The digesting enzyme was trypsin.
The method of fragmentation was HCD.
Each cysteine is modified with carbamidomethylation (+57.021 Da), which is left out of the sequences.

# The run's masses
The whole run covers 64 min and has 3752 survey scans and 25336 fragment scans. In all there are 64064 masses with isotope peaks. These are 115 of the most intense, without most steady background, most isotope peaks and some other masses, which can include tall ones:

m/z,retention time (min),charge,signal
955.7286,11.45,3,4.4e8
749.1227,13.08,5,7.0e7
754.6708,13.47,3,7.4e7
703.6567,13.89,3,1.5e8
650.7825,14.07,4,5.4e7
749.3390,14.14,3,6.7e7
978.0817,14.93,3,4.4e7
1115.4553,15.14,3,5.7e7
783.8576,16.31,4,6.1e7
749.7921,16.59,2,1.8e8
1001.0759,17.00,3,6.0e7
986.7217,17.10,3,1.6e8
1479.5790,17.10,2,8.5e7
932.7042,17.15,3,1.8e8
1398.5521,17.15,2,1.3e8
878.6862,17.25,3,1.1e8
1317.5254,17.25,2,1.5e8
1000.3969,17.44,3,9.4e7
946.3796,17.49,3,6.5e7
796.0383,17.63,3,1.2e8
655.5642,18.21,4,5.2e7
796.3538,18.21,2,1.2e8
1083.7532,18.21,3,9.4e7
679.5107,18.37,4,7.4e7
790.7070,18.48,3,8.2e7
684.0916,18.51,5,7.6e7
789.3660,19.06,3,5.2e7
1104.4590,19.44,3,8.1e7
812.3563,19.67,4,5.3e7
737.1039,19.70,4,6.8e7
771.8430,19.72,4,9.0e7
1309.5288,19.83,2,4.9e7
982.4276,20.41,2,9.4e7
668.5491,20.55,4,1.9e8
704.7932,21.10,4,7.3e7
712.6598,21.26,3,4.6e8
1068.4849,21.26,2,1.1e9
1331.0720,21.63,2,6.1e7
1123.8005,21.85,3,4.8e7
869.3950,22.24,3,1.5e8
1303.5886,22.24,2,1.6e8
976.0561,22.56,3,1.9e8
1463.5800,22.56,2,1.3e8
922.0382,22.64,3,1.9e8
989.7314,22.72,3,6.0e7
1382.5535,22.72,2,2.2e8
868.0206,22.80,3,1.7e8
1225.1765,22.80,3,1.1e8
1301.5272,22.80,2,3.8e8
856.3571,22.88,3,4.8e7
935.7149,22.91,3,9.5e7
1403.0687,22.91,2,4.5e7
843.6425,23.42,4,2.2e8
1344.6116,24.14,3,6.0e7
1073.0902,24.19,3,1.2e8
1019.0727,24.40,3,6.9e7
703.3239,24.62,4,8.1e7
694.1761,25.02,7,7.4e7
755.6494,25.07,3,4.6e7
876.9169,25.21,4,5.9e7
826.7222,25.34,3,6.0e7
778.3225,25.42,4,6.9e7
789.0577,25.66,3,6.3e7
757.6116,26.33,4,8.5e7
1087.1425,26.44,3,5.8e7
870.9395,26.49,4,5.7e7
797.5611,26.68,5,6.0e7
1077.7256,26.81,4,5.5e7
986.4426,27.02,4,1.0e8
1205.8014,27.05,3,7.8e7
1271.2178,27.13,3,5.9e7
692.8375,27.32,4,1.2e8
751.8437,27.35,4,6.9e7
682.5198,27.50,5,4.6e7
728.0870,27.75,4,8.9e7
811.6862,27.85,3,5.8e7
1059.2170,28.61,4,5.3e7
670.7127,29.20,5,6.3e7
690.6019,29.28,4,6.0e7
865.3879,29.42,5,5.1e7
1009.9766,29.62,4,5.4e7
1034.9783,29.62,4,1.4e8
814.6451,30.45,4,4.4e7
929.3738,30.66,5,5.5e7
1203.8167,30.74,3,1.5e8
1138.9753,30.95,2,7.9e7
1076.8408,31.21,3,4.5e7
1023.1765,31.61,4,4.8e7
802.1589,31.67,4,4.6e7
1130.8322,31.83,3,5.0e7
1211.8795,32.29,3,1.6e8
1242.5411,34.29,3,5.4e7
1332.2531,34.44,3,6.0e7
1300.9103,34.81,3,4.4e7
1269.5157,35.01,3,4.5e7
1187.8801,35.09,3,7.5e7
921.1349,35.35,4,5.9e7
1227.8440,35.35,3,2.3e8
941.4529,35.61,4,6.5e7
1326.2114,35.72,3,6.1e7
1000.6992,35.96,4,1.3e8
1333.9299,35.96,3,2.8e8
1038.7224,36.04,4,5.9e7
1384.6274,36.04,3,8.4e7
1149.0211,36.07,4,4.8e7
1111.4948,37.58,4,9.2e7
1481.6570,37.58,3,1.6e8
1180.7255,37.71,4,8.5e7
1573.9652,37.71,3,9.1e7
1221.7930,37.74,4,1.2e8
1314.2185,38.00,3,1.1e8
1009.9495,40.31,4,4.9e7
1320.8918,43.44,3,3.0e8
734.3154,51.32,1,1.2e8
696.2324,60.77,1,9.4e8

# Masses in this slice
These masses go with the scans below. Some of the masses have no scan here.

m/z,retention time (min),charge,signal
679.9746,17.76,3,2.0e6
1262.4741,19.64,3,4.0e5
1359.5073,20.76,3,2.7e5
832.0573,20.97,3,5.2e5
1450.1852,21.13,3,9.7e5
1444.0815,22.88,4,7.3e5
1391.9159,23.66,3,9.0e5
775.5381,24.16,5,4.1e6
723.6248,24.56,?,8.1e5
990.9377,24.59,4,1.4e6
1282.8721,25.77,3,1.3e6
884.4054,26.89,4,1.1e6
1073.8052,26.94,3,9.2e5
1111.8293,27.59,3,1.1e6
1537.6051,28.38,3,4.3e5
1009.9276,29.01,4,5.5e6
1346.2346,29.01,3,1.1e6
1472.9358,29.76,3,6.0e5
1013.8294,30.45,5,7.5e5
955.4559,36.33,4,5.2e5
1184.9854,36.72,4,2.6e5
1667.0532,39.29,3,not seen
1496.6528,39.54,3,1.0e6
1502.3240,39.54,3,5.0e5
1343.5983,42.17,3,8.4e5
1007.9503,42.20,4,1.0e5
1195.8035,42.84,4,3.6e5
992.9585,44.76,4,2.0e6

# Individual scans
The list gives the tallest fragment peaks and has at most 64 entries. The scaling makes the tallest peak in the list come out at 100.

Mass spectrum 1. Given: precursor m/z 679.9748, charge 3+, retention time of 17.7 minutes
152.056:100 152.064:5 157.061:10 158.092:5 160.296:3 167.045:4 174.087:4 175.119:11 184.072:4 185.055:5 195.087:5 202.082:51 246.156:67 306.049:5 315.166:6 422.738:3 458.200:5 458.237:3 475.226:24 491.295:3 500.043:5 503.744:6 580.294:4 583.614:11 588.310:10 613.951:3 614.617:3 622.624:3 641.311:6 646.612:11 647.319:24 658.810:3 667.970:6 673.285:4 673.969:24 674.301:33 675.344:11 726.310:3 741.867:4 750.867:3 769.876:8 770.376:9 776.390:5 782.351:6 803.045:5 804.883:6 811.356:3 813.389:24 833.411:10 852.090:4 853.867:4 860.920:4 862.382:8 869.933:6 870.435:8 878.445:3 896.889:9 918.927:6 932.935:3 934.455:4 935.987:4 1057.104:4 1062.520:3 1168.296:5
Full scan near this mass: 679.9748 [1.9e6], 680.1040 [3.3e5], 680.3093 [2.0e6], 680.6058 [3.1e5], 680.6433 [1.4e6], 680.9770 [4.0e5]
Interpreted peaks: 158.09 [y1-NH3], 174.09 [a2], 175.12 [y1], 184.07 [b2-H2O], 185.06 [b2-NH3], 195.09 [int(GH)], 202.08 [b2], 246.16 [y2], 315.17 [b3], 458.20 [y5-NH3], 475.23 [y5], 503.74 [b10-H3PO4^2], 588.31 [y6], 647.32 [prec-H3PO4^3], 673.29 [b13-H2O^2], 673.97 [prec-H2O^3], 674.30 [prec-NH3^3], 675.34 [y7], 769.88 [y16-H3PO4^2], 770.38 [y16-H3PO4^2 isotope], 776.39 [y8], 782.35 [b15^2], 813.39 [y17-H3PO4^2], 833.41 [y9], 853.87 [y17-NH3^2], 862.38 [y17^2], 869.93 [y18-H3PO4^2], 870.44 [y18-H3PO4^2 isotope], 896.89 [b18^2], 918.93 [y18^2], 934.46 [y10], 1062.52 [y11]
Peptide call: SNLSGHRGS(ph)QTGTSIGGDAR
Estimated probability: 90%
Other contenders: SNLS(ph)GHRGSQTGTSIGGDAR (prob. 10%)
Same sequence; the site is what is uncertain.

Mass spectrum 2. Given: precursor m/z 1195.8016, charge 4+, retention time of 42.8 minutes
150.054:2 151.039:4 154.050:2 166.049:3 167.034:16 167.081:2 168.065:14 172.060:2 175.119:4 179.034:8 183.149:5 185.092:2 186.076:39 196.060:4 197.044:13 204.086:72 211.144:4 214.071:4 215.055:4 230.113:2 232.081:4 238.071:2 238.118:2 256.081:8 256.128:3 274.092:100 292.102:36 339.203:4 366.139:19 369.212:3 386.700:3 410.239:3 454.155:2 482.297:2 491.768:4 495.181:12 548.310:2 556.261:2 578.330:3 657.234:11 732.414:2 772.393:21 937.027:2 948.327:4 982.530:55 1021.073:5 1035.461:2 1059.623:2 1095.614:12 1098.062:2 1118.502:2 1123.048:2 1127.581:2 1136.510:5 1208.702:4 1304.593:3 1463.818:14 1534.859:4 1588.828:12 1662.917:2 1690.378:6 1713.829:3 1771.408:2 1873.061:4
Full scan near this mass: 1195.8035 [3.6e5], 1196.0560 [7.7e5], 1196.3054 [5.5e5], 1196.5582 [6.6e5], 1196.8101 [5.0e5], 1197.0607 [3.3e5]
Interpreted peaks: nothing assigned
Peptide call: no reliable match

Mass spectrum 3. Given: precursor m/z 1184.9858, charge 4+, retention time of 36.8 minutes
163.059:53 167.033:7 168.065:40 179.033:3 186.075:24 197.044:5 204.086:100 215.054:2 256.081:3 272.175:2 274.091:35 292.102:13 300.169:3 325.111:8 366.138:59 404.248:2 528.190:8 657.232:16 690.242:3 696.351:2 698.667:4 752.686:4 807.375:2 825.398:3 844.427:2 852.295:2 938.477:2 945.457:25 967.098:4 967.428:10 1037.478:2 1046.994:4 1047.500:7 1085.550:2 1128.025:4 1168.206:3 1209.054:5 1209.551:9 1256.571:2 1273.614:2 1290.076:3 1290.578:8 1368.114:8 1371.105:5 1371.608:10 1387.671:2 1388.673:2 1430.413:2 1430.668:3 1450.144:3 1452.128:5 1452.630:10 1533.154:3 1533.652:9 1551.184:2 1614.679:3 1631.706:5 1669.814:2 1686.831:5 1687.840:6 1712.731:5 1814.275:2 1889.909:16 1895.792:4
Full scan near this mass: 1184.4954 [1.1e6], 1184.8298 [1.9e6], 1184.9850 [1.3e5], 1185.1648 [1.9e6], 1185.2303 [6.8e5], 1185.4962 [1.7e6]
Interpreted peaks: 168.07 [HexNAc-2H2O], 186.08 [HexNAc-H2O], 204.09 [HexNAc], 272.18 [a2], 274.09 [NeuAc-H2O], 292.10 [NeuAc], 300.17 [b2], 366.14 [HexHexNAc], 404.25 [y4], 528.19 [Hex2HexNAc], 657.23 [HexHexNAcNeuAc], 696.35 [y6], 807.38 [y7-H2O], 825.40 [y7], 844.43 [b7-H2O], 938.48 [y8], 945.46 [Y1^2], 1046.99 [Y2^2], 1047.50 [Y2^2 isotope], 1085.55 [y9], 1128.03 [Y3^2], 1209.05 [Y4^2], 1209.55 [Y4^2 isotope], 1273.61 [y11], 1290.08 [Y5^2], 1290.58 [Y5^2 isotope], 1387.67 [y12], 1388.67 [y12 isotope], 1686.83 [Y0], 1687.84 [Y0 isotope], 1889.91 [Y1]
Peptide call: LWN(HexNAc6Hex5Fuc1NeuAc3)STFLEEYSAVK isolated at M+2
Estimated probability: 90%

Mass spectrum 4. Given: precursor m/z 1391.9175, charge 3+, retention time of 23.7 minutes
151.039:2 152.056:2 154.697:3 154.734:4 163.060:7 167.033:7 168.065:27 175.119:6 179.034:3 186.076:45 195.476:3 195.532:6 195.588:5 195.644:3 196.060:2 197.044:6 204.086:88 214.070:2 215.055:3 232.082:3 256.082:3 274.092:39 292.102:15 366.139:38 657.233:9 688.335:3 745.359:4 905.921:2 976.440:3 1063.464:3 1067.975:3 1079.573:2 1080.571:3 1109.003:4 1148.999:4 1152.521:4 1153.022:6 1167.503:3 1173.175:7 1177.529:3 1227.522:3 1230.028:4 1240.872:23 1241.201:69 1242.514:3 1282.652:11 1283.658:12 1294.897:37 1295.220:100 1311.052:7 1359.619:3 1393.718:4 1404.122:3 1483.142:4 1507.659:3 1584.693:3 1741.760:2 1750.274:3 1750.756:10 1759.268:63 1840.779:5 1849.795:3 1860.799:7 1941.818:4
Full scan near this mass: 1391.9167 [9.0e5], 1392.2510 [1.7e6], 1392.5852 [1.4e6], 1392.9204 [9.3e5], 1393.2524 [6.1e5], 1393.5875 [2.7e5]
Interpreted peaks: nothing assigned
Peptide call: no reliable match

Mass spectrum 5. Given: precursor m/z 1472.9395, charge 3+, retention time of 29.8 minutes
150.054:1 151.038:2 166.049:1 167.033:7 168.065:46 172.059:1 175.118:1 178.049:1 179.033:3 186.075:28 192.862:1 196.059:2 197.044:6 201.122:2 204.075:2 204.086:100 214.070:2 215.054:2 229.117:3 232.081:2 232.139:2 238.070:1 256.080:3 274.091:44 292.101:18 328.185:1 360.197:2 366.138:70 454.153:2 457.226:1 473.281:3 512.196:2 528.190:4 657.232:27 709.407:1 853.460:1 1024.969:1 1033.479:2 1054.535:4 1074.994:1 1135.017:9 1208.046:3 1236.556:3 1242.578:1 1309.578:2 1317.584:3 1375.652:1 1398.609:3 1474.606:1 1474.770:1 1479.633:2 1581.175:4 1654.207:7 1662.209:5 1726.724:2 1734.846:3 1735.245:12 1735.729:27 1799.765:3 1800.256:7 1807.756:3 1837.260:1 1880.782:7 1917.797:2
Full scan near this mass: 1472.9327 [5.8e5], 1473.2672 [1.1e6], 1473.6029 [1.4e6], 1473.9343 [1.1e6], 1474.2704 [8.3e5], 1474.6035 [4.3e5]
Interpreted peaks: 168.07 [HexNAc-2H2O], 175.12 [y1], 186.08 [HexNAc-H2O], 201.12 [a2], 204.09 [HexNAc], 229.12 [b2], 232.14 [y2], 274.09 [NeuAc-H2O], 292.10 [NeuAc], 328.19 [b3], 360.20 [y3], 366.14 [HexHexNAc], 457.23 [b4], 473.28 [y4], 512.20 [HexHexNAcFuc], 528.19 [Hex2HexNAc], 657.23 [HexHexNAcNeuAc], 709.41 [y6], 853.46 [y8], 1033.48 [Y0^2], 1054.54 [y10], 1135.02 [Y1^2], 1208.05 [Y1+Fuc^2], 1236.56 [Y2^2], 1309.58 [Y2+Fuc^2], 1317.58 [Y3^2], 1398.61 [Y4^2], 1479.63 [Y5^2]
Peptide call: DIVEYYNDSNGSHVLQGR, carrying an N-glycan of composition HexNAc4Hex5Fuc1NeuAc2 (+2350.830 Da) at an undetermined site
Estimated probability: 90%

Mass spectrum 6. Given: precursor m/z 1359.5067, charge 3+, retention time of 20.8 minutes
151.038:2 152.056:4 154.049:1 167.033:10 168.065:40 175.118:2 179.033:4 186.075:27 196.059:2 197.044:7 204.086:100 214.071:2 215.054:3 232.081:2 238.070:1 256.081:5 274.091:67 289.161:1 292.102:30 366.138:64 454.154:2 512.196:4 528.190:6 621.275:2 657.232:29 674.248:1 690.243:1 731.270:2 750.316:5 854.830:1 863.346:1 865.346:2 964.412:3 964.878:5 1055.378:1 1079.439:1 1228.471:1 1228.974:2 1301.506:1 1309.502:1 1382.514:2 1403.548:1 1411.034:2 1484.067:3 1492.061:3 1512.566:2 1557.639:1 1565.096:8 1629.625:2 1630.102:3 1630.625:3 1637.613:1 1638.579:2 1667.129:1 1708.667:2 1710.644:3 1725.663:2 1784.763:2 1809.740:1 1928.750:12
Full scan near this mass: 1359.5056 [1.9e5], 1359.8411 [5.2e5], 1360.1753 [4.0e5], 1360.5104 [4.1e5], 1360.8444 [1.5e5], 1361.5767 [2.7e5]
Interpreted peaks: 168.07 [HexNAc-2H2O], 175.12 [y1], 186.08 [HexNAc-H2O], 204.09 [HexNAc], 274.09 [NeuAc-H2O], 289.16 [y3], 292.10 [NeuAc], 366.14 [HexHexNAc], 512.20 [HexHexNAcFuc], 528.19 [Hex2HexNAc], 621.28 [y6], 657.23 [HexHexNAcNeuAc], 750.32 [y7], 863.35 [Y0^2], 865.35 [y8], 964.41 [y9], 964.88 [Y1^2], 1079.44 [y10], 1228.47 [Y4^2], 1228.97 [Y4^2 isotope], 1309.50 [Y5^2], 1512.57 [y14], 1725.66 [Y0], 1928.75 [Y1]
Peptide call: VN(HexNAc4Hex5Fuc1NeuAc2)GSCEDVDECATGGR
Estimated probability: 90%

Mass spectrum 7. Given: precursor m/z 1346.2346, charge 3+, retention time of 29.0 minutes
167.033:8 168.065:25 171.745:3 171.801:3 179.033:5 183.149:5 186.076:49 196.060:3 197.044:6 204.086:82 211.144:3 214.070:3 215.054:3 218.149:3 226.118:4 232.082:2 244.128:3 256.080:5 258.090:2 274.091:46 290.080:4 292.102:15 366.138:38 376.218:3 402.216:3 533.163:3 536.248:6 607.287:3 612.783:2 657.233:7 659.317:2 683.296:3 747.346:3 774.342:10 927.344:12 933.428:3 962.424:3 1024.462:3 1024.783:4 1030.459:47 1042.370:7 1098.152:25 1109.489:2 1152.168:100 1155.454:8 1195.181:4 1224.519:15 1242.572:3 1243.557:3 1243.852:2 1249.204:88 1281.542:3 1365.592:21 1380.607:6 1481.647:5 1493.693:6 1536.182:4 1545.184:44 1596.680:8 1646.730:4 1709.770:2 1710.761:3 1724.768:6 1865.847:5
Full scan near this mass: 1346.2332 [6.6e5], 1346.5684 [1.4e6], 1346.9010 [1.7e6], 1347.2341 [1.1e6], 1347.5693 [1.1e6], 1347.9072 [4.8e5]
Interpreted peaks: 168.07 [HexNAc-2H2O], 183.15 [int(PI-CO)], 186.08 [HexNAc-H2O], 204.09 [HexNAc], 211.14 [int(PI)], 218.15 [y2], 244.13 [int(DK)], 274.09 [NeuAc-H2O], 290.08 [int(CE)], 292.10 [NeuAc], 366.14 [HexHexNAc], 376.22 [y4], 402.22 [b3], 533.16 [int(CEQD)], 536.25 [y5], 607.29 [y6], 657.23 [HexHexNAcNeuAc], 659.32 [b5], 683.30 [y12^2], 747.35 [y13^2], 774.34 [b6], 927.34 [y8], 933.43 [y17^2], 962.42 [b8], 1030.46 [Y0^3], 1042.37 [y9], 1098.15 [Y1^3], 1109.49 [b9], 1155.45 [y10], 1224.52 [b10], 1281.54 [b11], 1365.59 [y12], 1380.61 [b12], 1481.65 [b13], 1493.69 [y13], 1545.18 [Y0^2], 1596.68 [b14], 1646.73 [Y1^2], 1709.77 [y15], 1710.76 [y15 isotope], 1724.77 [b15], 1865.85 [y17]
Peptide call: KLCEQDSTFDGVTDKPILDCCACGTAK, carrying O-linked sugar of composition HexNAc1Hex1NeuAc2 (+947.323 Da) at an undetermined site
Estimated probability: 90%

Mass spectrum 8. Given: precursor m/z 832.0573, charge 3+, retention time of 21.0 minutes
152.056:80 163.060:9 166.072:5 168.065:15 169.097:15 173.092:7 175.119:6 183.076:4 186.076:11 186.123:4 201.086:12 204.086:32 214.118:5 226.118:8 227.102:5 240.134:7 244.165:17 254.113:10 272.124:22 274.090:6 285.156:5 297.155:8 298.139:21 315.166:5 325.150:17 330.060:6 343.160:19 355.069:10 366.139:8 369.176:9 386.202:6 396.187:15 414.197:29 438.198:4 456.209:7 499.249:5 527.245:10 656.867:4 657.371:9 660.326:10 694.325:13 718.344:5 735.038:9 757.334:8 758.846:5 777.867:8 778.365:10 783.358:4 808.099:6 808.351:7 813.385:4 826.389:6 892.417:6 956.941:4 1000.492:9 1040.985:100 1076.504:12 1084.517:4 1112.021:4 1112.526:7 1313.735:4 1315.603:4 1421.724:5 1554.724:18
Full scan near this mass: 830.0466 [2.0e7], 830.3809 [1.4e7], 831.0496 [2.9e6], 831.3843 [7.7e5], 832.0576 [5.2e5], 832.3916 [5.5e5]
Interpreted peaks: 169.10 [int(AP)], 173.09 [a2], 183.08 [b2-H2O], 201.09 [b2], 214.12 [int(AAA)], 227.10 [int(EP)], 240.13 [int(AAP)], 244.17 [y2], 254.11 [b3-H2O], 272.12 [b3], 285.16 [int(AAAA)], 297.16 [int(PAAG)], 298.14 [int(PAE)], 315.17 [a4], 325.15 [b4-H2O], 343.16 [b4], 369.18 [int(APAE)], 386.20 [a5], 396.19 [b5-H2O], 414.20 [b5], 456.21 [int(PAESA)], 527.25 [int(PAESAA)], 777.87 [y15^2], 778.37 [y15^2 isotope], 813.39 [y16^2], 892.42 [y18^2], 956.94 [y19^2], 1000.49 [y9], 1040.99 [y21^2], 1076.50 [y22^2], 1112.02 [y23^2], 1112.53 [y23^2 isotope], 1315.60 [y12], 1554.72 [y15]
Peptide call: EAAAAPAESAAPAAGEEPSKEEGEPK
Estimated probability: 90%

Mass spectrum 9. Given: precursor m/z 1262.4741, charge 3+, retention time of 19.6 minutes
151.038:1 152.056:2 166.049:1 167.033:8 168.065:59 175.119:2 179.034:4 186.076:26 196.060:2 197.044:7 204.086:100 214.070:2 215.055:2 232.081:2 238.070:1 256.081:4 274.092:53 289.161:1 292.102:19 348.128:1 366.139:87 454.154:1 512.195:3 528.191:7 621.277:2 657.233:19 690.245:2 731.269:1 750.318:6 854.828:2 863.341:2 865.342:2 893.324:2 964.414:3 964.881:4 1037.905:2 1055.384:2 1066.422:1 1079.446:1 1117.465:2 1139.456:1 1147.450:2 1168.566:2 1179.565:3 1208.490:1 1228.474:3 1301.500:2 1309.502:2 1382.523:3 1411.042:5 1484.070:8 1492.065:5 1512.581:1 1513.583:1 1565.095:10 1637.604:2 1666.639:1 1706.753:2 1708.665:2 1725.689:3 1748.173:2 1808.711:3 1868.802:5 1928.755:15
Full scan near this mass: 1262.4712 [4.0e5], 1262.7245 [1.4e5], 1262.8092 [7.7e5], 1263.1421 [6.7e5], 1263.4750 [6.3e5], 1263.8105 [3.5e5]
Interpreted peaks: 168.07 [HexNAc-2H2O], 175.12 [y1], 186.08 [HexNAc-H2O], 204.09 [HexNAc], 274.09 [NeuAc-H2O], 289.16 [y3], 292.10 [NeuAc], 366.14 [HexHexNAc], 512.20 [HexHexNAcFuc], 528.19 [Hex2HexNAc], 621.28 [y6], 657.23 [HexHexNAcNeuAc], 750.32 [y7], 863.34 [Y0^2], 865.34 [y8], 964.41 [y9], 964.88 [Y1^2], 1037.91 [Y1+Fuc^2], 1066.42 [Y2^2], 1079.45 [y10], 1139.46 [Y2+Fuc^2], 1147.45 [Y3^2], 1208.49 [y11], 1228.47 [Y4^2], 1309.50 [Y5^2], 1725.69 [Y0], 1928.76 [Y1]
Peptide call: VN(HexNAc4Hex5Fuc1NeuAc1)GSCEDVDECATGGR
Estimated probability: 90%

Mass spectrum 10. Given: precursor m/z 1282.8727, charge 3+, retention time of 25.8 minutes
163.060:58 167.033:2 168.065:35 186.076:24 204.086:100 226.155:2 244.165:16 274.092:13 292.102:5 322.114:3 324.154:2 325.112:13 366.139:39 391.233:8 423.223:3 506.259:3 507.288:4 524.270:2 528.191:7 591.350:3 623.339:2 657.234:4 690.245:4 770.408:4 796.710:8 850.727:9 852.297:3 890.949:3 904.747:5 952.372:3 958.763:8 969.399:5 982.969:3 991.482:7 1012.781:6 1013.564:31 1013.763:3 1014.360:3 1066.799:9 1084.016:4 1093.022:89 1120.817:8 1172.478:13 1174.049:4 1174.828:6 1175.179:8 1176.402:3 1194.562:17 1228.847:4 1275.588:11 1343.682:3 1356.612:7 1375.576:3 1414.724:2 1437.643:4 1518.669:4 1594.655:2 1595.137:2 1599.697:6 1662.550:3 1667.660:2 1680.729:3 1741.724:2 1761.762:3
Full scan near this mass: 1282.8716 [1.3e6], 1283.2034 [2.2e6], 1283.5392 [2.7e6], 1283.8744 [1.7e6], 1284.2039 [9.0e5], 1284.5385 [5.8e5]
Interpreted peaks: 168.07 [HexNAc-2H2O], 186.08 [HexNAc-H2O], 204.09 [HexNAc], 226.16 [y2-H2O], 244.17 [y2], 322.11 [b3-NH3], 324.15 [int(PPE)], 366.14 [HexHexNAc], 391.23 [y3], 423.22 [int(PPEV)], 507.29 [y9^2], 524.27 [int(PPEVT)], 528.19 [Hex2HexNAc], 591.35 [y5], 623.34 [int(PPEVTV)], 796.71 [Y2^3], 850.73 [Y3^3], 890.95 [y16^2], 904.75 [Y4^3], 952.37 [b9-NH3], 958.76 [Y5^3], 969.40 [b9], 991.48 [Y0^2], 1013.56 [y9], 1093.02 [Y1^2], 1194.56 [Y2^2], 1275.59 [Y3^2], 1343.68 [y12], 1356.61 [Y4^2], 1414.72 [y13], 1437.64 [Y5^2]
Peptide call: SNHTQATNDPPEVTVFPK carrying about 1865 Da of N-glycan of unsettled composition
Estimated probability: 90%

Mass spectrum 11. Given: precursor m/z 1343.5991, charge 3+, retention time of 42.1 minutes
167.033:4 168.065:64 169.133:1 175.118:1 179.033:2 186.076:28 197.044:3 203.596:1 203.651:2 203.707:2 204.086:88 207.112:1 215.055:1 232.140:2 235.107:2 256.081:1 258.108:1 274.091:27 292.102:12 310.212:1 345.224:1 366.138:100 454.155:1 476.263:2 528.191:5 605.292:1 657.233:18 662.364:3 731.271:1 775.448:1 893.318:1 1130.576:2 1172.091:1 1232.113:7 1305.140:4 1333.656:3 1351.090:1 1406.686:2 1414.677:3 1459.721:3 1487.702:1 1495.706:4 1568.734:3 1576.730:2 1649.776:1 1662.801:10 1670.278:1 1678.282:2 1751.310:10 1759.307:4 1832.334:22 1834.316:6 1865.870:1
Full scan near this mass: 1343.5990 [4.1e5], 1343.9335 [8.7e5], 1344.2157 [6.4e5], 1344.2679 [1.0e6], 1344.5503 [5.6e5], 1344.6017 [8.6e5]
Interpreted peaks: 168.07 [HexNAc-2H2O], 175.12 [y1], 186.08 [HexNAc-H2O], 204.09 [HexNAc], 207.11 [a2], 232.14 [y2], 235.11 [b2], 258.11 [int(QE)], 345.22 [y3], 366.14 [HexHexNAc], 476.26 [y4], 528.19 [Hex2HexNAc], 605.29 [b5], 662.36 [y6], 775.45 [y7], 1130.58 [Y0^2], 1232.11 [Y1^2], 1305.14 [Y1+Fuc^2], 1333.66 [Y2^2], 1406.69 [Y2+Fuc^2], 1414.68 [Y3^2], 1495.71 [Y4^2], 1576.73 [Y5^2]
Peptide call: AYIQEFQEFSKNISVMLGR, glycosylated (about 1769 Da of glycan, composition uncertain)
Estimated probability: 90%

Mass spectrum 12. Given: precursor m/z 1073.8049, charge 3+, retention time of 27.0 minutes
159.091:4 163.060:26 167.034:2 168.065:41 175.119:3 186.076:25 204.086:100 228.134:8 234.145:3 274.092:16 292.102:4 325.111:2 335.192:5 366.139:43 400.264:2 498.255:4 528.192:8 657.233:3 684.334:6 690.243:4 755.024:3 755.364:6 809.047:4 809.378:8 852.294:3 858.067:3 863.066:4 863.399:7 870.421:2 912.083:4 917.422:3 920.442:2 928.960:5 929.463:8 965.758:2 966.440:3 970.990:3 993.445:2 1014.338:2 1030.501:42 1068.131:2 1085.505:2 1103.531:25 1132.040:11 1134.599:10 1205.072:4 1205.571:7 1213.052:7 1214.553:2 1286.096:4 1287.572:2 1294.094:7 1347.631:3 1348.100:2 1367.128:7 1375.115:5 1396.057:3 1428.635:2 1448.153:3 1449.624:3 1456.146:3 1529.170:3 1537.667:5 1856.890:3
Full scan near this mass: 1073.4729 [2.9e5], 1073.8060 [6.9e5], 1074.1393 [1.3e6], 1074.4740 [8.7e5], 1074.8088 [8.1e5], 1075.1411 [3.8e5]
Interpreted peaks: 159.09 [Imm-W], 168.07 [HexNAc-2H2O], 186.08 [HexNAc-H2O], 204.09 [HexNAc], 228.13 [b2], 234.15 [y2], 335.19 [y3], 366.14 [HexHexNAc], 498.26 [y4], 528.19 [Hex2HexNAc], 684.33 [y5], 755.02 [Y2^3], 755.36 [Y2^3 isotope], 809.05 [Y3^3], 809.38 [Y3^3 isotope], 863.07 [Y4^3], 863.40 [Y4^3 isotope], 928.96 [Y0^2], 929.46 [Y0^2 isotope], 1030.50 [Y1^2], 1103.53 [Y1+Fuc^2], 1132.04 [Y2^2], 1205.07 [Y2+Fuc^2], 1205.57 [Y2+Fuc^2 isotope], 1294.09 [Y4^2], 1375.12 [Y5^2]
Peptide call: VQWEKNTTSVWYTSK, glycosylated (about 1362 Da of glycan, composition uncertain)
Estimated probability: 90%

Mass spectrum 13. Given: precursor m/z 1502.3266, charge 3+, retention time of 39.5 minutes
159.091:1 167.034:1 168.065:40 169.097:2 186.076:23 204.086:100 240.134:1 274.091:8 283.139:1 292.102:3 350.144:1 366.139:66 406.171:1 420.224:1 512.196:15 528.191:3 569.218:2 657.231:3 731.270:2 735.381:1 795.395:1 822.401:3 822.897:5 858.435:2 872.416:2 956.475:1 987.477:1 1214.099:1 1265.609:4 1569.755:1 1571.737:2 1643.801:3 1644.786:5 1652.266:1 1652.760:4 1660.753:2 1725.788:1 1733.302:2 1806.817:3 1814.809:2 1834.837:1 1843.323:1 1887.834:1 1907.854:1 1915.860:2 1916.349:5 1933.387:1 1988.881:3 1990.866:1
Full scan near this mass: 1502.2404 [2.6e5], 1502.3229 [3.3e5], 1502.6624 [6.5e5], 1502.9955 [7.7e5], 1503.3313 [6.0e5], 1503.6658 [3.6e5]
Interpreted peaks: nothing assigned
Peptide call: no peptide assigned

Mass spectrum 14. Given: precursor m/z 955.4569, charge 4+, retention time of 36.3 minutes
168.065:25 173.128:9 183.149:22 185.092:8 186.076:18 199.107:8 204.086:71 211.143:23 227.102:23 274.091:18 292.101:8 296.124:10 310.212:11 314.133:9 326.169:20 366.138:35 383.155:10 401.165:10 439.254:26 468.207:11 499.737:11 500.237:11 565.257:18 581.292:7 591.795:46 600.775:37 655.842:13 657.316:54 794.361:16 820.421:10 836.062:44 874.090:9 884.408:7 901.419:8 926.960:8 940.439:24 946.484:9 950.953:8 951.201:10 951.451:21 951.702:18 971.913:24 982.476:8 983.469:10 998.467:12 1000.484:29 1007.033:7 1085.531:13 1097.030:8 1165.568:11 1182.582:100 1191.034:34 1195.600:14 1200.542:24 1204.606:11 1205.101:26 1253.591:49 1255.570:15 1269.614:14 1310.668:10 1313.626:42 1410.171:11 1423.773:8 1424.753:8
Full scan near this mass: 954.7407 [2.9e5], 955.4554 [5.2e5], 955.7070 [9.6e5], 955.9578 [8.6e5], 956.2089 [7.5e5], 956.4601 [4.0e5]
Interpreted peaks: 183.15 [int(LP-CO)], 185.09 [int(PS)], 199.11 [int(PT)], 211.14 [int(LP)], 296.12 [int(PSE-H2O)], 314.13 [int(PSE)], 401.17 [int(PSES)], 499.74 [b8^2], 500.24 [int(PSESV)], 565.26 [b9^2], 591.80 [y12^2], 600.78 [b10^2], 655.84 [y13^2], 657.32 [b11^2], 820.42 [y16^2], 836.06 [y24^3], 950.95 [prec-H2O^4], 951.20 [prec-NH3^4], 951.45 [prec-NH3^4 isotope], 951.70 [prec-NH3^4 2nd isotope], 998.47 [b8], 1085.53 [y11], 1097.03 [y21^2], 1182.58 [y12], 1200.54 [b10], 1204.61 [y24-H3PO4^2], 1205.10 [y24-H3PO4^2 isotope], 1253.59 [y24^2], 1310.67 [y13], 1313.63 [b11], 1423.77 [y14]
Peptide call: KHNLFEDNMALPSESVS(ph)SLTDLKPPTGSNQASPAR
Estimated probability: 35%
Other contenders: KHNLFEDNMALPSESVSS(ph)LTDLKPPTGSNQASPAR (prob. 25%); KHNLFEDNMALPSES(ph)VSSLTDLKPPTGSNQASPAR (prob. 25%)
Same sequence; the site is what is uncertain.

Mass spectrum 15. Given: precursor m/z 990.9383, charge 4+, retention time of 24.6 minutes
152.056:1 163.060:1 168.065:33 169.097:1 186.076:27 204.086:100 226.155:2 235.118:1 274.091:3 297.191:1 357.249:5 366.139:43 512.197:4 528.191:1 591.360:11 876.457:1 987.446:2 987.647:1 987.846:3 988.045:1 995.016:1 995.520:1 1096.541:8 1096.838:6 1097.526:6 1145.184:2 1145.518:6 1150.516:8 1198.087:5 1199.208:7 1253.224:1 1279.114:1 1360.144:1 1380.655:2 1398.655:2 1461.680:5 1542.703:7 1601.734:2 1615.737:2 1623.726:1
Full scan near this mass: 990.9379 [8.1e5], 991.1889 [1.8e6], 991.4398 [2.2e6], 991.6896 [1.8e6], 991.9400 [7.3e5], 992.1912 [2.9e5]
Interpreted peaks: 168.07 [HexNAc-2H2O], 169.10 [b2], 186.08 [HexNAc-H2O], 204.09 [HexNAc], 226.16 [int(PK)], 235.12 [int(PH)], 297.19 [b3], 357.25 [y3], 366.14 [HexHexNAc], 512.20 [HexHexNAcFuc], 528.19 [Hex2HexNAc], 591.36 [y5], 876.46 [y8-H2O], 995.02 [Y0^2], 995.52 [Y0^2 isotope], 1096.54 [Y1^2], 1198.09 [Y2^2], 1279.11 [Y3^2], 1360.14 [Y4^2], 1380.66 [b13-H2O], 1398.66 [b13], 1615.74 [b15-NH3]
Peptide call: APKPVEMVEN(HexNAc5Hex5Fuc1)STDPHPIK
Estimated probability: 90%

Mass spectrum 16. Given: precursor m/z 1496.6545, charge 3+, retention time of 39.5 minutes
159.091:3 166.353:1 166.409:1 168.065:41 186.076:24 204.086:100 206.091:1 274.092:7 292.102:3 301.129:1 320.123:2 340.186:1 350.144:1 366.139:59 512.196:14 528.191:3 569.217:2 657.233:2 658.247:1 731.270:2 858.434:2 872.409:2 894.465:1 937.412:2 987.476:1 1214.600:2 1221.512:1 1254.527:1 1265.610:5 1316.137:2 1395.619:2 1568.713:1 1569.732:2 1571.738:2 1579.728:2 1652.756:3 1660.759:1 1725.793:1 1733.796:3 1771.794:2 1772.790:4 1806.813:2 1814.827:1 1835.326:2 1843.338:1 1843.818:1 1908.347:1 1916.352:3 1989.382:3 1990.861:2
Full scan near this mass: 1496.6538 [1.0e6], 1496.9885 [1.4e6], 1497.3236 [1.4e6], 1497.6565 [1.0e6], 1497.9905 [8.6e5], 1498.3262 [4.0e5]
Interpreted peaks: nothing assigned
Peptide call: no peptide assigned

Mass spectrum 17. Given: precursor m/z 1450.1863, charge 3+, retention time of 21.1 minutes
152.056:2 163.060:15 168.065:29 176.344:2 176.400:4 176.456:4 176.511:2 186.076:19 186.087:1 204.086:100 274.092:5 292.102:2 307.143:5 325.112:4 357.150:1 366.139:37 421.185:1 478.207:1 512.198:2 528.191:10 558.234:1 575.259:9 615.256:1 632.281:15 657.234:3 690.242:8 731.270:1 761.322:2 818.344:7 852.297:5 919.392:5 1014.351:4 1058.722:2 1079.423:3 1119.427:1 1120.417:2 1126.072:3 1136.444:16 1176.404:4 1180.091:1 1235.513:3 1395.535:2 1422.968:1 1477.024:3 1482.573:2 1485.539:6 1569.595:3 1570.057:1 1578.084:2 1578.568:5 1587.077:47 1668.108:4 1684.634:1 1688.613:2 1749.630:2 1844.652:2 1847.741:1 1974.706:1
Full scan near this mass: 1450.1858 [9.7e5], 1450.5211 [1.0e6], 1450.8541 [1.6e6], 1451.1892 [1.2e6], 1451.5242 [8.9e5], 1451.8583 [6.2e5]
Interpreted peaks: 168.07 [HexNAc-2H2O], 186.08 [HexNAc-H2O], 186.09 [b2], 204.09 [HexNAc], 307.14 [y2], 357.15 [b4], 366.14 [HexHexNAc], 421.19 [y3], 478.21 [y4], 528.19 [Hex2HexNAc], 558.23 [y5-NH3], 575.26 [y5], 615.26 [y6-NH3], 632.28 [y6], 761.32 [y7], 818.34 [y8], 919.39 [y9], 1079.42 [y10], 1119.43 [y11-NH3], 1126.07 [Y2^3], 1136.44 [y11], 1180.09 [Y3^3], 1235.51 [y12], 1395.54 [y13], 1482.57 [y14], 1485.54 [Y0^2], 1569.60 [y15], 1587.08 [Y1^2], 1684.63 [y16], 1688.61 [Y2^2], 1844.65 [y17]
Peptide call: NANGSYTCEECDSSCVGCTGEGPGNCK carrying about 1378 Da of N-glycan of unsettled composition
Estimated probability: 90%

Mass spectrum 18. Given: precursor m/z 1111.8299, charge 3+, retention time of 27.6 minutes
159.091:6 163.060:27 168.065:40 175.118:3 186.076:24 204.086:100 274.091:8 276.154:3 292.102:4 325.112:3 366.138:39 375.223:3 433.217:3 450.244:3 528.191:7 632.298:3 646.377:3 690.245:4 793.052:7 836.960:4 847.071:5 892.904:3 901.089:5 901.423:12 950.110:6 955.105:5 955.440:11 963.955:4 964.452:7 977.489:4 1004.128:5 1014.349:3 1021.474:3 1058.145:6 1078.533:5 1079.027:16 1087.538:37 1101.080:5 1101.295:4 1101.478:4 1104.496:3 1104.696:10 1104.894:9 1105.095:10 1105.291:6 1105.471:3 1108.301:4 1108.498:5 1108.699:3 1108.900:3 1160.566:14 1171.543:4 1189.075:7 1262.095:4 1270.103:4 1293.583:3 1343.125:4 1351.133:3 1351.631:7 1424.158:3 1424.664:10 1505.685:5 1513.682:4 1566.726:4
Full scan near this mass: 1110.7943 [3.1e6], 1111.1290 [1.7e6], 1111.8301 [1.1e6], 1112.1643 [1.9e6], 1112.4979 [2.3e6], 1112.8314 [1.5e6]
Interpreted peaks: 168.07 [HexNAc-2H2O], 186.08 [HexNAc-H2O], 204.09 [HexNAc], 276.15 [y2], 366.14 [HexHexNAc], 375.22 [y3], 433.22 [b4-NH3], 450.24 [b4], 528.19 [Hex2HexNAc], 646.38 [y6], 793.05 [Y2^3], 847.07 [Y3^3], 901.09 [Y4^3], 901.42 [Y4^3 isotope], 955.11 [Y5^3], 955.44 [Y5^3 isotope], 1078.53 [b10-H2O], 1087.54 [Y1^2], 1160.57 [Y1+Fuc^2], 1189.08 [Y2^2], 1262.10 [Y2+Fuc^2], 1270.10 [Y3^2], 1351.13 [Y4^2], 1351.63 [Y4^2 isotope]
Peptide call: QAIHVGNQTFNDGTIVEK carrying about 1362 Da of N-glycan of unsettled composition
Estimated probability: 90%

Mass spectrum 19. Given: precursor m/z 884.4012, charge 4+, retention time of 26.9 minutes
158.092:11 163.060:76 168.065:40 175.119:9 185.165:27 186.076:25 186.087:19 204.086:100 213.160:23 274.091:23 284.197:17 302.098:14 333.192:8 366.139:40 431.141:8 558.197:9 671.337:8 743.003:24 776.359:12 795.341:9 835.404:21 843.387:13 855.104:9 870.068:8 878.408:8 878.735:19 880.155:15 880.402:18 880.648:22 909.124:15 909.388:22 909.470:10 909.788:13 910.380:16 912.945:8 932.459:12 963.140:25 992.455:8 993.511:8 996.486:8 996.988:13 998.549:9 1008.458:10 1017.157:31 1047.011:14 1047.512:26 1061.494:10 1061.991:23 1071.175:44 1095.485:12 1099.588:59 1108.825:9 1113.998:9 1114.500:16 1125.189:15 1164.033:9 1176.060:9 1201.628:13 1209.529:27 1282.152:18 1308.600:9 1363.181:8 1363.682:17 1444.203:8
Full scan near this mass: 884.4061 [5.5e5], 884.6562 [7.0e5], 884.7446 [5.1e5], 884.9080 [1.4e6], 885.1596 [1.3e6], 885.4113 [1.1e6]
Interpreted peaks: 158.09 [a2], 186.09 [b2], 333.19 [y2], 671.34 [b13^2], 743.00 [b21^3], 795.34 [y6], 835.40 [b16^2], 880.16 [prec-NH3^4], 880.40 [prec-NH3^4 isotope], 880.65 [prec-NH3^4 2nd isotope], 909.39 [y7], 992.46 [b19^2], 1008.46 [y8], 1095.49 [y9], 1114.00 [b21^2], 1114.50 [b21^2 isotope], 1209.53 [y10], 1308.60 [y11]
Peptide call: NAGQPLHASSHQLVDNPGCNEVNSVNCNTSWK
Estimated probability: 90%

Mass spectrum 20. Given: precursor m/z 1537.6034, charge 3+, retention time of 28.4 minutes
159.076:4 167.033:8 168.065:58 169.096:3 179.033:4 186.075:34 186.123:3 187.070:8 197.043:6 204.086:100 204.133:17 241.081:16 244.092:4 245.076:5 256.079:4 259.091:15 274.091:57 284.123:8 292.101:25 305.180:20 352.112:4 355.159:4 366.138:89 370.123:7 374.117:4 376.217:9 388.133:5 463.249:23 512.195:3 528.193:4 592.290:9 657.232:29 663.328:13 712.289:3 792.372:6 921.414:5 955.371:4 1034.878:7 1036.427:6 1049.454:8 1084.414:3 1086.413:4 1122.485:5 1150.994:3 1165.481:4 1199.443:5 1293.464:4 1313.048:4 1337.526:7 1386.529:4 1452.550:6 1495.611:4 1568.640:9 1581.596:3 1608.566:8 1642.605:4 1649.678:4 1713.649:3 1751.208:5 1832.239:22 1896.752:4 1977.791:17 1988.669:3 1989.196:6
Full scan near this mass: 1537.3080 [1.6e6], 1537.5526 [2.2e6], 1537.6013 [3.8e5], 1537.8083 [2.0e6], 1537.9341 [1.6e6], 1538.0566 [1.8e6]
Interpreted peaks: nothing assigned
Peptide call: unidentified

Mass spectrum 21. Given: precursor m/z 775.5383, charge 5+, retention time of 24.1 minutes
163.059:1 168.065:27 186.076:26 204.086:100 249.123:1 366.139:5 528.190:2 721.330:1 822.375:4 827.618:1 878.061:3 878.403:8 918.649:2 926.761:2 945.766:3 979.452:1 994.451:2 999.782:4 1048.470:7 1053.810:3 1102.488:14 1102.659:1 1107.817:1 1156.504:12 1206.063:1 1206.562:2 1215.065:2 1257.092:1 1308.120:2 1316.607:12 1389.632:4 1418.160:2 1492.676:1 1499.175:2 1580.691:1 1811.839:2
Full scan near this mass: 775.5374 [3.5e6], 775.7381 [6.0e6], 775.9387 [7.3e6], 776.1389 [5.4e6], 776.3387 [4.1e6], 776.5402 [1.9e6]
Interpreted peaks: nothing assigned
Peptide call: unknown

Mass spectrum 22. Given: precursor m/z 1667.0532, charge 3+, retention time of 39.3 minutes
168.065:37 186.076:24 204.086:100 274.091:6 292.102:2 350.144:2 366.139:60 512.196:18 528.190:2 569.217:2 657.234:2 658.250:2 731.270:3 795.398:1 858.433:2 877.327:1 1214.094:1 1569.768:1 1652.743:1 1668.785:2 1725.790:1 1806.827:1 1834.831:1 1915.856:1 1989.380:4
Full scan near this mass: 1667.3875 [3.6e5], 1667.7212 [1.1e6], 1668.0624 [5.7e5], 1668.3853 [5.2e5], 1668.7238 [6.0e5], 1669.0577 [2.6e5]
Interpreted peaks: nothing assigned
Peptide call: no confident match

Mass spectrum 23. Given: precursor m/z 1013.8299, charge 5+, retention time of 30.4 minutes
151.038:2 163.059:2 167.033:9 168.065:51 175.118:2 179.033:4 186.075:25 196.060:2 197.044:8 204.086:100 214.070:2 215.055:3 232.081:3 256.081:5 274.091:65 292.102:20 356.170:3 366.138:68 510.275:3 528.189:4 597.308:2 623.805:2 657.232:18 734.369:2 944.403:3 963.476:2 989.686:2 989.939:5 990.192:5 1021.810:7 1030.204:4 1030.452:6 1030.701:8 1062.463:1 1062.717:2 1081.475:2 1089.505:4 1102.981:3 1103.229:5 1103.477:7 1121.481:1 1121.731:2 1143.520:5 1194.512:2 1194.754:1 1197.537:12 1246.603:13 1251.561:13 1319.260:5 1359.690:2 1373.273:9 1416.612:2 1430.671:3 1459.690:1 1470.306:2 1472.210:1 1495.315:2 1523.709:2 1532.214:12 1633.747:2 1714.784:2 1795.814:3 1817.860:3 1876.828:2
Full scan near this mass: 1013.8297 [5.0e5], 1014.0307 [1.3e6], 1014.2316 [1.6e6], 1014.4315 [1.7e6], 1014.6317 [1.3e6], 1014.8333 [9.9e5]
Interpreted peaks: 168.07 [HexNAc-2H2O], 175.12 [y1], 186.08 [HexNAc-H2O], 204.09 [HexNAc], 274.09 [NeuAc-H2O], 292.10 [NeuAc], 356.17 [b3], 366.14 [HexHexNAc], 510.28 [y4], 528.19 [Hex2HexNAc], 597.31 [y5], 623.81 [y10^2], 657.23 [HexHexNAcNeuAc], 734.37 [y6], 963.48 [y8], 1021.81 [Y1^3], 1089.51 [Y2^3], 1143.52 [Y3^3], 1197.54 [Y4^3], 1246.60 [y10], 1251.56 [Y5^3], 1359.69 [y11], 1430.67 [Y0^2], 1532.21 [Y1^2], 1633.75 [Y2^2], 1714.78 [Y3^2], 1795.81 [Y4^2], 1876.83 [Y5^2]
Peptide call: AFHYN(HexNAc4Hex5NeuAc2)VSSHGCQLLPWTQHSPHTR
Estimated probability: 90%

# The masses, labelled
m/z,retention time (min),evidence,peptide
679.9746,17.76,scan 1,SNLSGHRGS(ph)QTGTSIGGDAR (site uncertain)
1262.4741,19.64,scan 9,VN(HexNAc4Hex5Fuc1NeuAc1)GSCEDVDECATGGR
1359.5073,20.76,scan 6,VN(HexNAc4Hex5Fuc1NeuAc2)GSCEDVDECATGGR
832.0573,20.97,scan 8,EAAAAPAESAAPAAGEEPSKEEGEPK
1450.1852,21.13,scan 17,"NANGSYTCEECDSSCVGCTGEGPGNCK with an N-glycan of about 1378 Da, composition not settled"
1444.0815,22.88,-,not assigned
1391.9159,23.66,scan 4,not assigned
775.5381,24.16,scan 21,not assigned
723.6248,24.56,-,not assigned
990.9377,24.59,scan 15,APKPVEMVEN(HexNAc5Hex5Fuc1)STDPHPIK
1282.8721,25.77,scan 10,SNHTQATNDPPEVTVFPK plus an N-glycan near 1865 Da; its composition is open
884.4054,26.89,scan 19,NAGQPLHASSHQLVDNPGCNEVNSVNCNTSWK
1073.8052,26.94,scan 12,VQWEKNTTSVWYTSK plus an N-glycan near 1362 Da; its composition is open
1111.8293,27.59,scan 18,QAIHVGNQTFNDGTIVEK plus an N-glycan near 1362 Da; its composition is open
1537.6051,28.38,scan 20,not assigned
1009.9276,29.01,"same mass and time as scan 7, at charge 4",KLCEQDSTFDGVTDKPILDCCACGTAK with O-linked sugar of composition HexNAc1Hex1NeuAc2 (+947.323 Da) (unlocalised)
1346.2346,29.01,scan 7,KLCEQDSTFDGVTDKPILDCCACGTAK with O-linked sugar of composition HexNAc1Hex1NeuAc2 (+947.323 Da) (unlocalised)
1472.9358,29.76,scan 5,"DIVEYYNDSNGSHVLQGR plus an N-glycan of composition HexNAc4Hex5Fuc1NeuAc2 (+2350.830 Da), site not determined"
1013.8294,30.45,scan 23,AFHYN(HexNAc4Hex5NeuAc2)VSSHGCQLLPWTQHSPHTR
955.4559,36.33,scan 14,KHNLFEDNMALPSESVS(ph)SLTDLKPPTGSNQASPAR (site uncertain)
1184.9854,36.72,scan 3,LWN(HexNAc6Hex5Fuc1NeuAc3)STFLEEYSAVK isolated at M+2
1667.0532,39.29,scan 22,not assigned
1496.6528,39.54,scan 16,not assigned
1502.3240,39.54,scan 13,not assigned
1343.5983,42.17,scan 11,"AYIQEFQEFSKNISVMLGR with an N-glycan of about 1769 Da, composition not settled"
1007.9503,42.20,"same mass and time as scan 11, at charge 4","AYIQEFQEFSKNISVMLGR, glycosylated (about 1769 Da of glycan, composition uncertain)"
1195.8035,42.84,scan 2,not assigned
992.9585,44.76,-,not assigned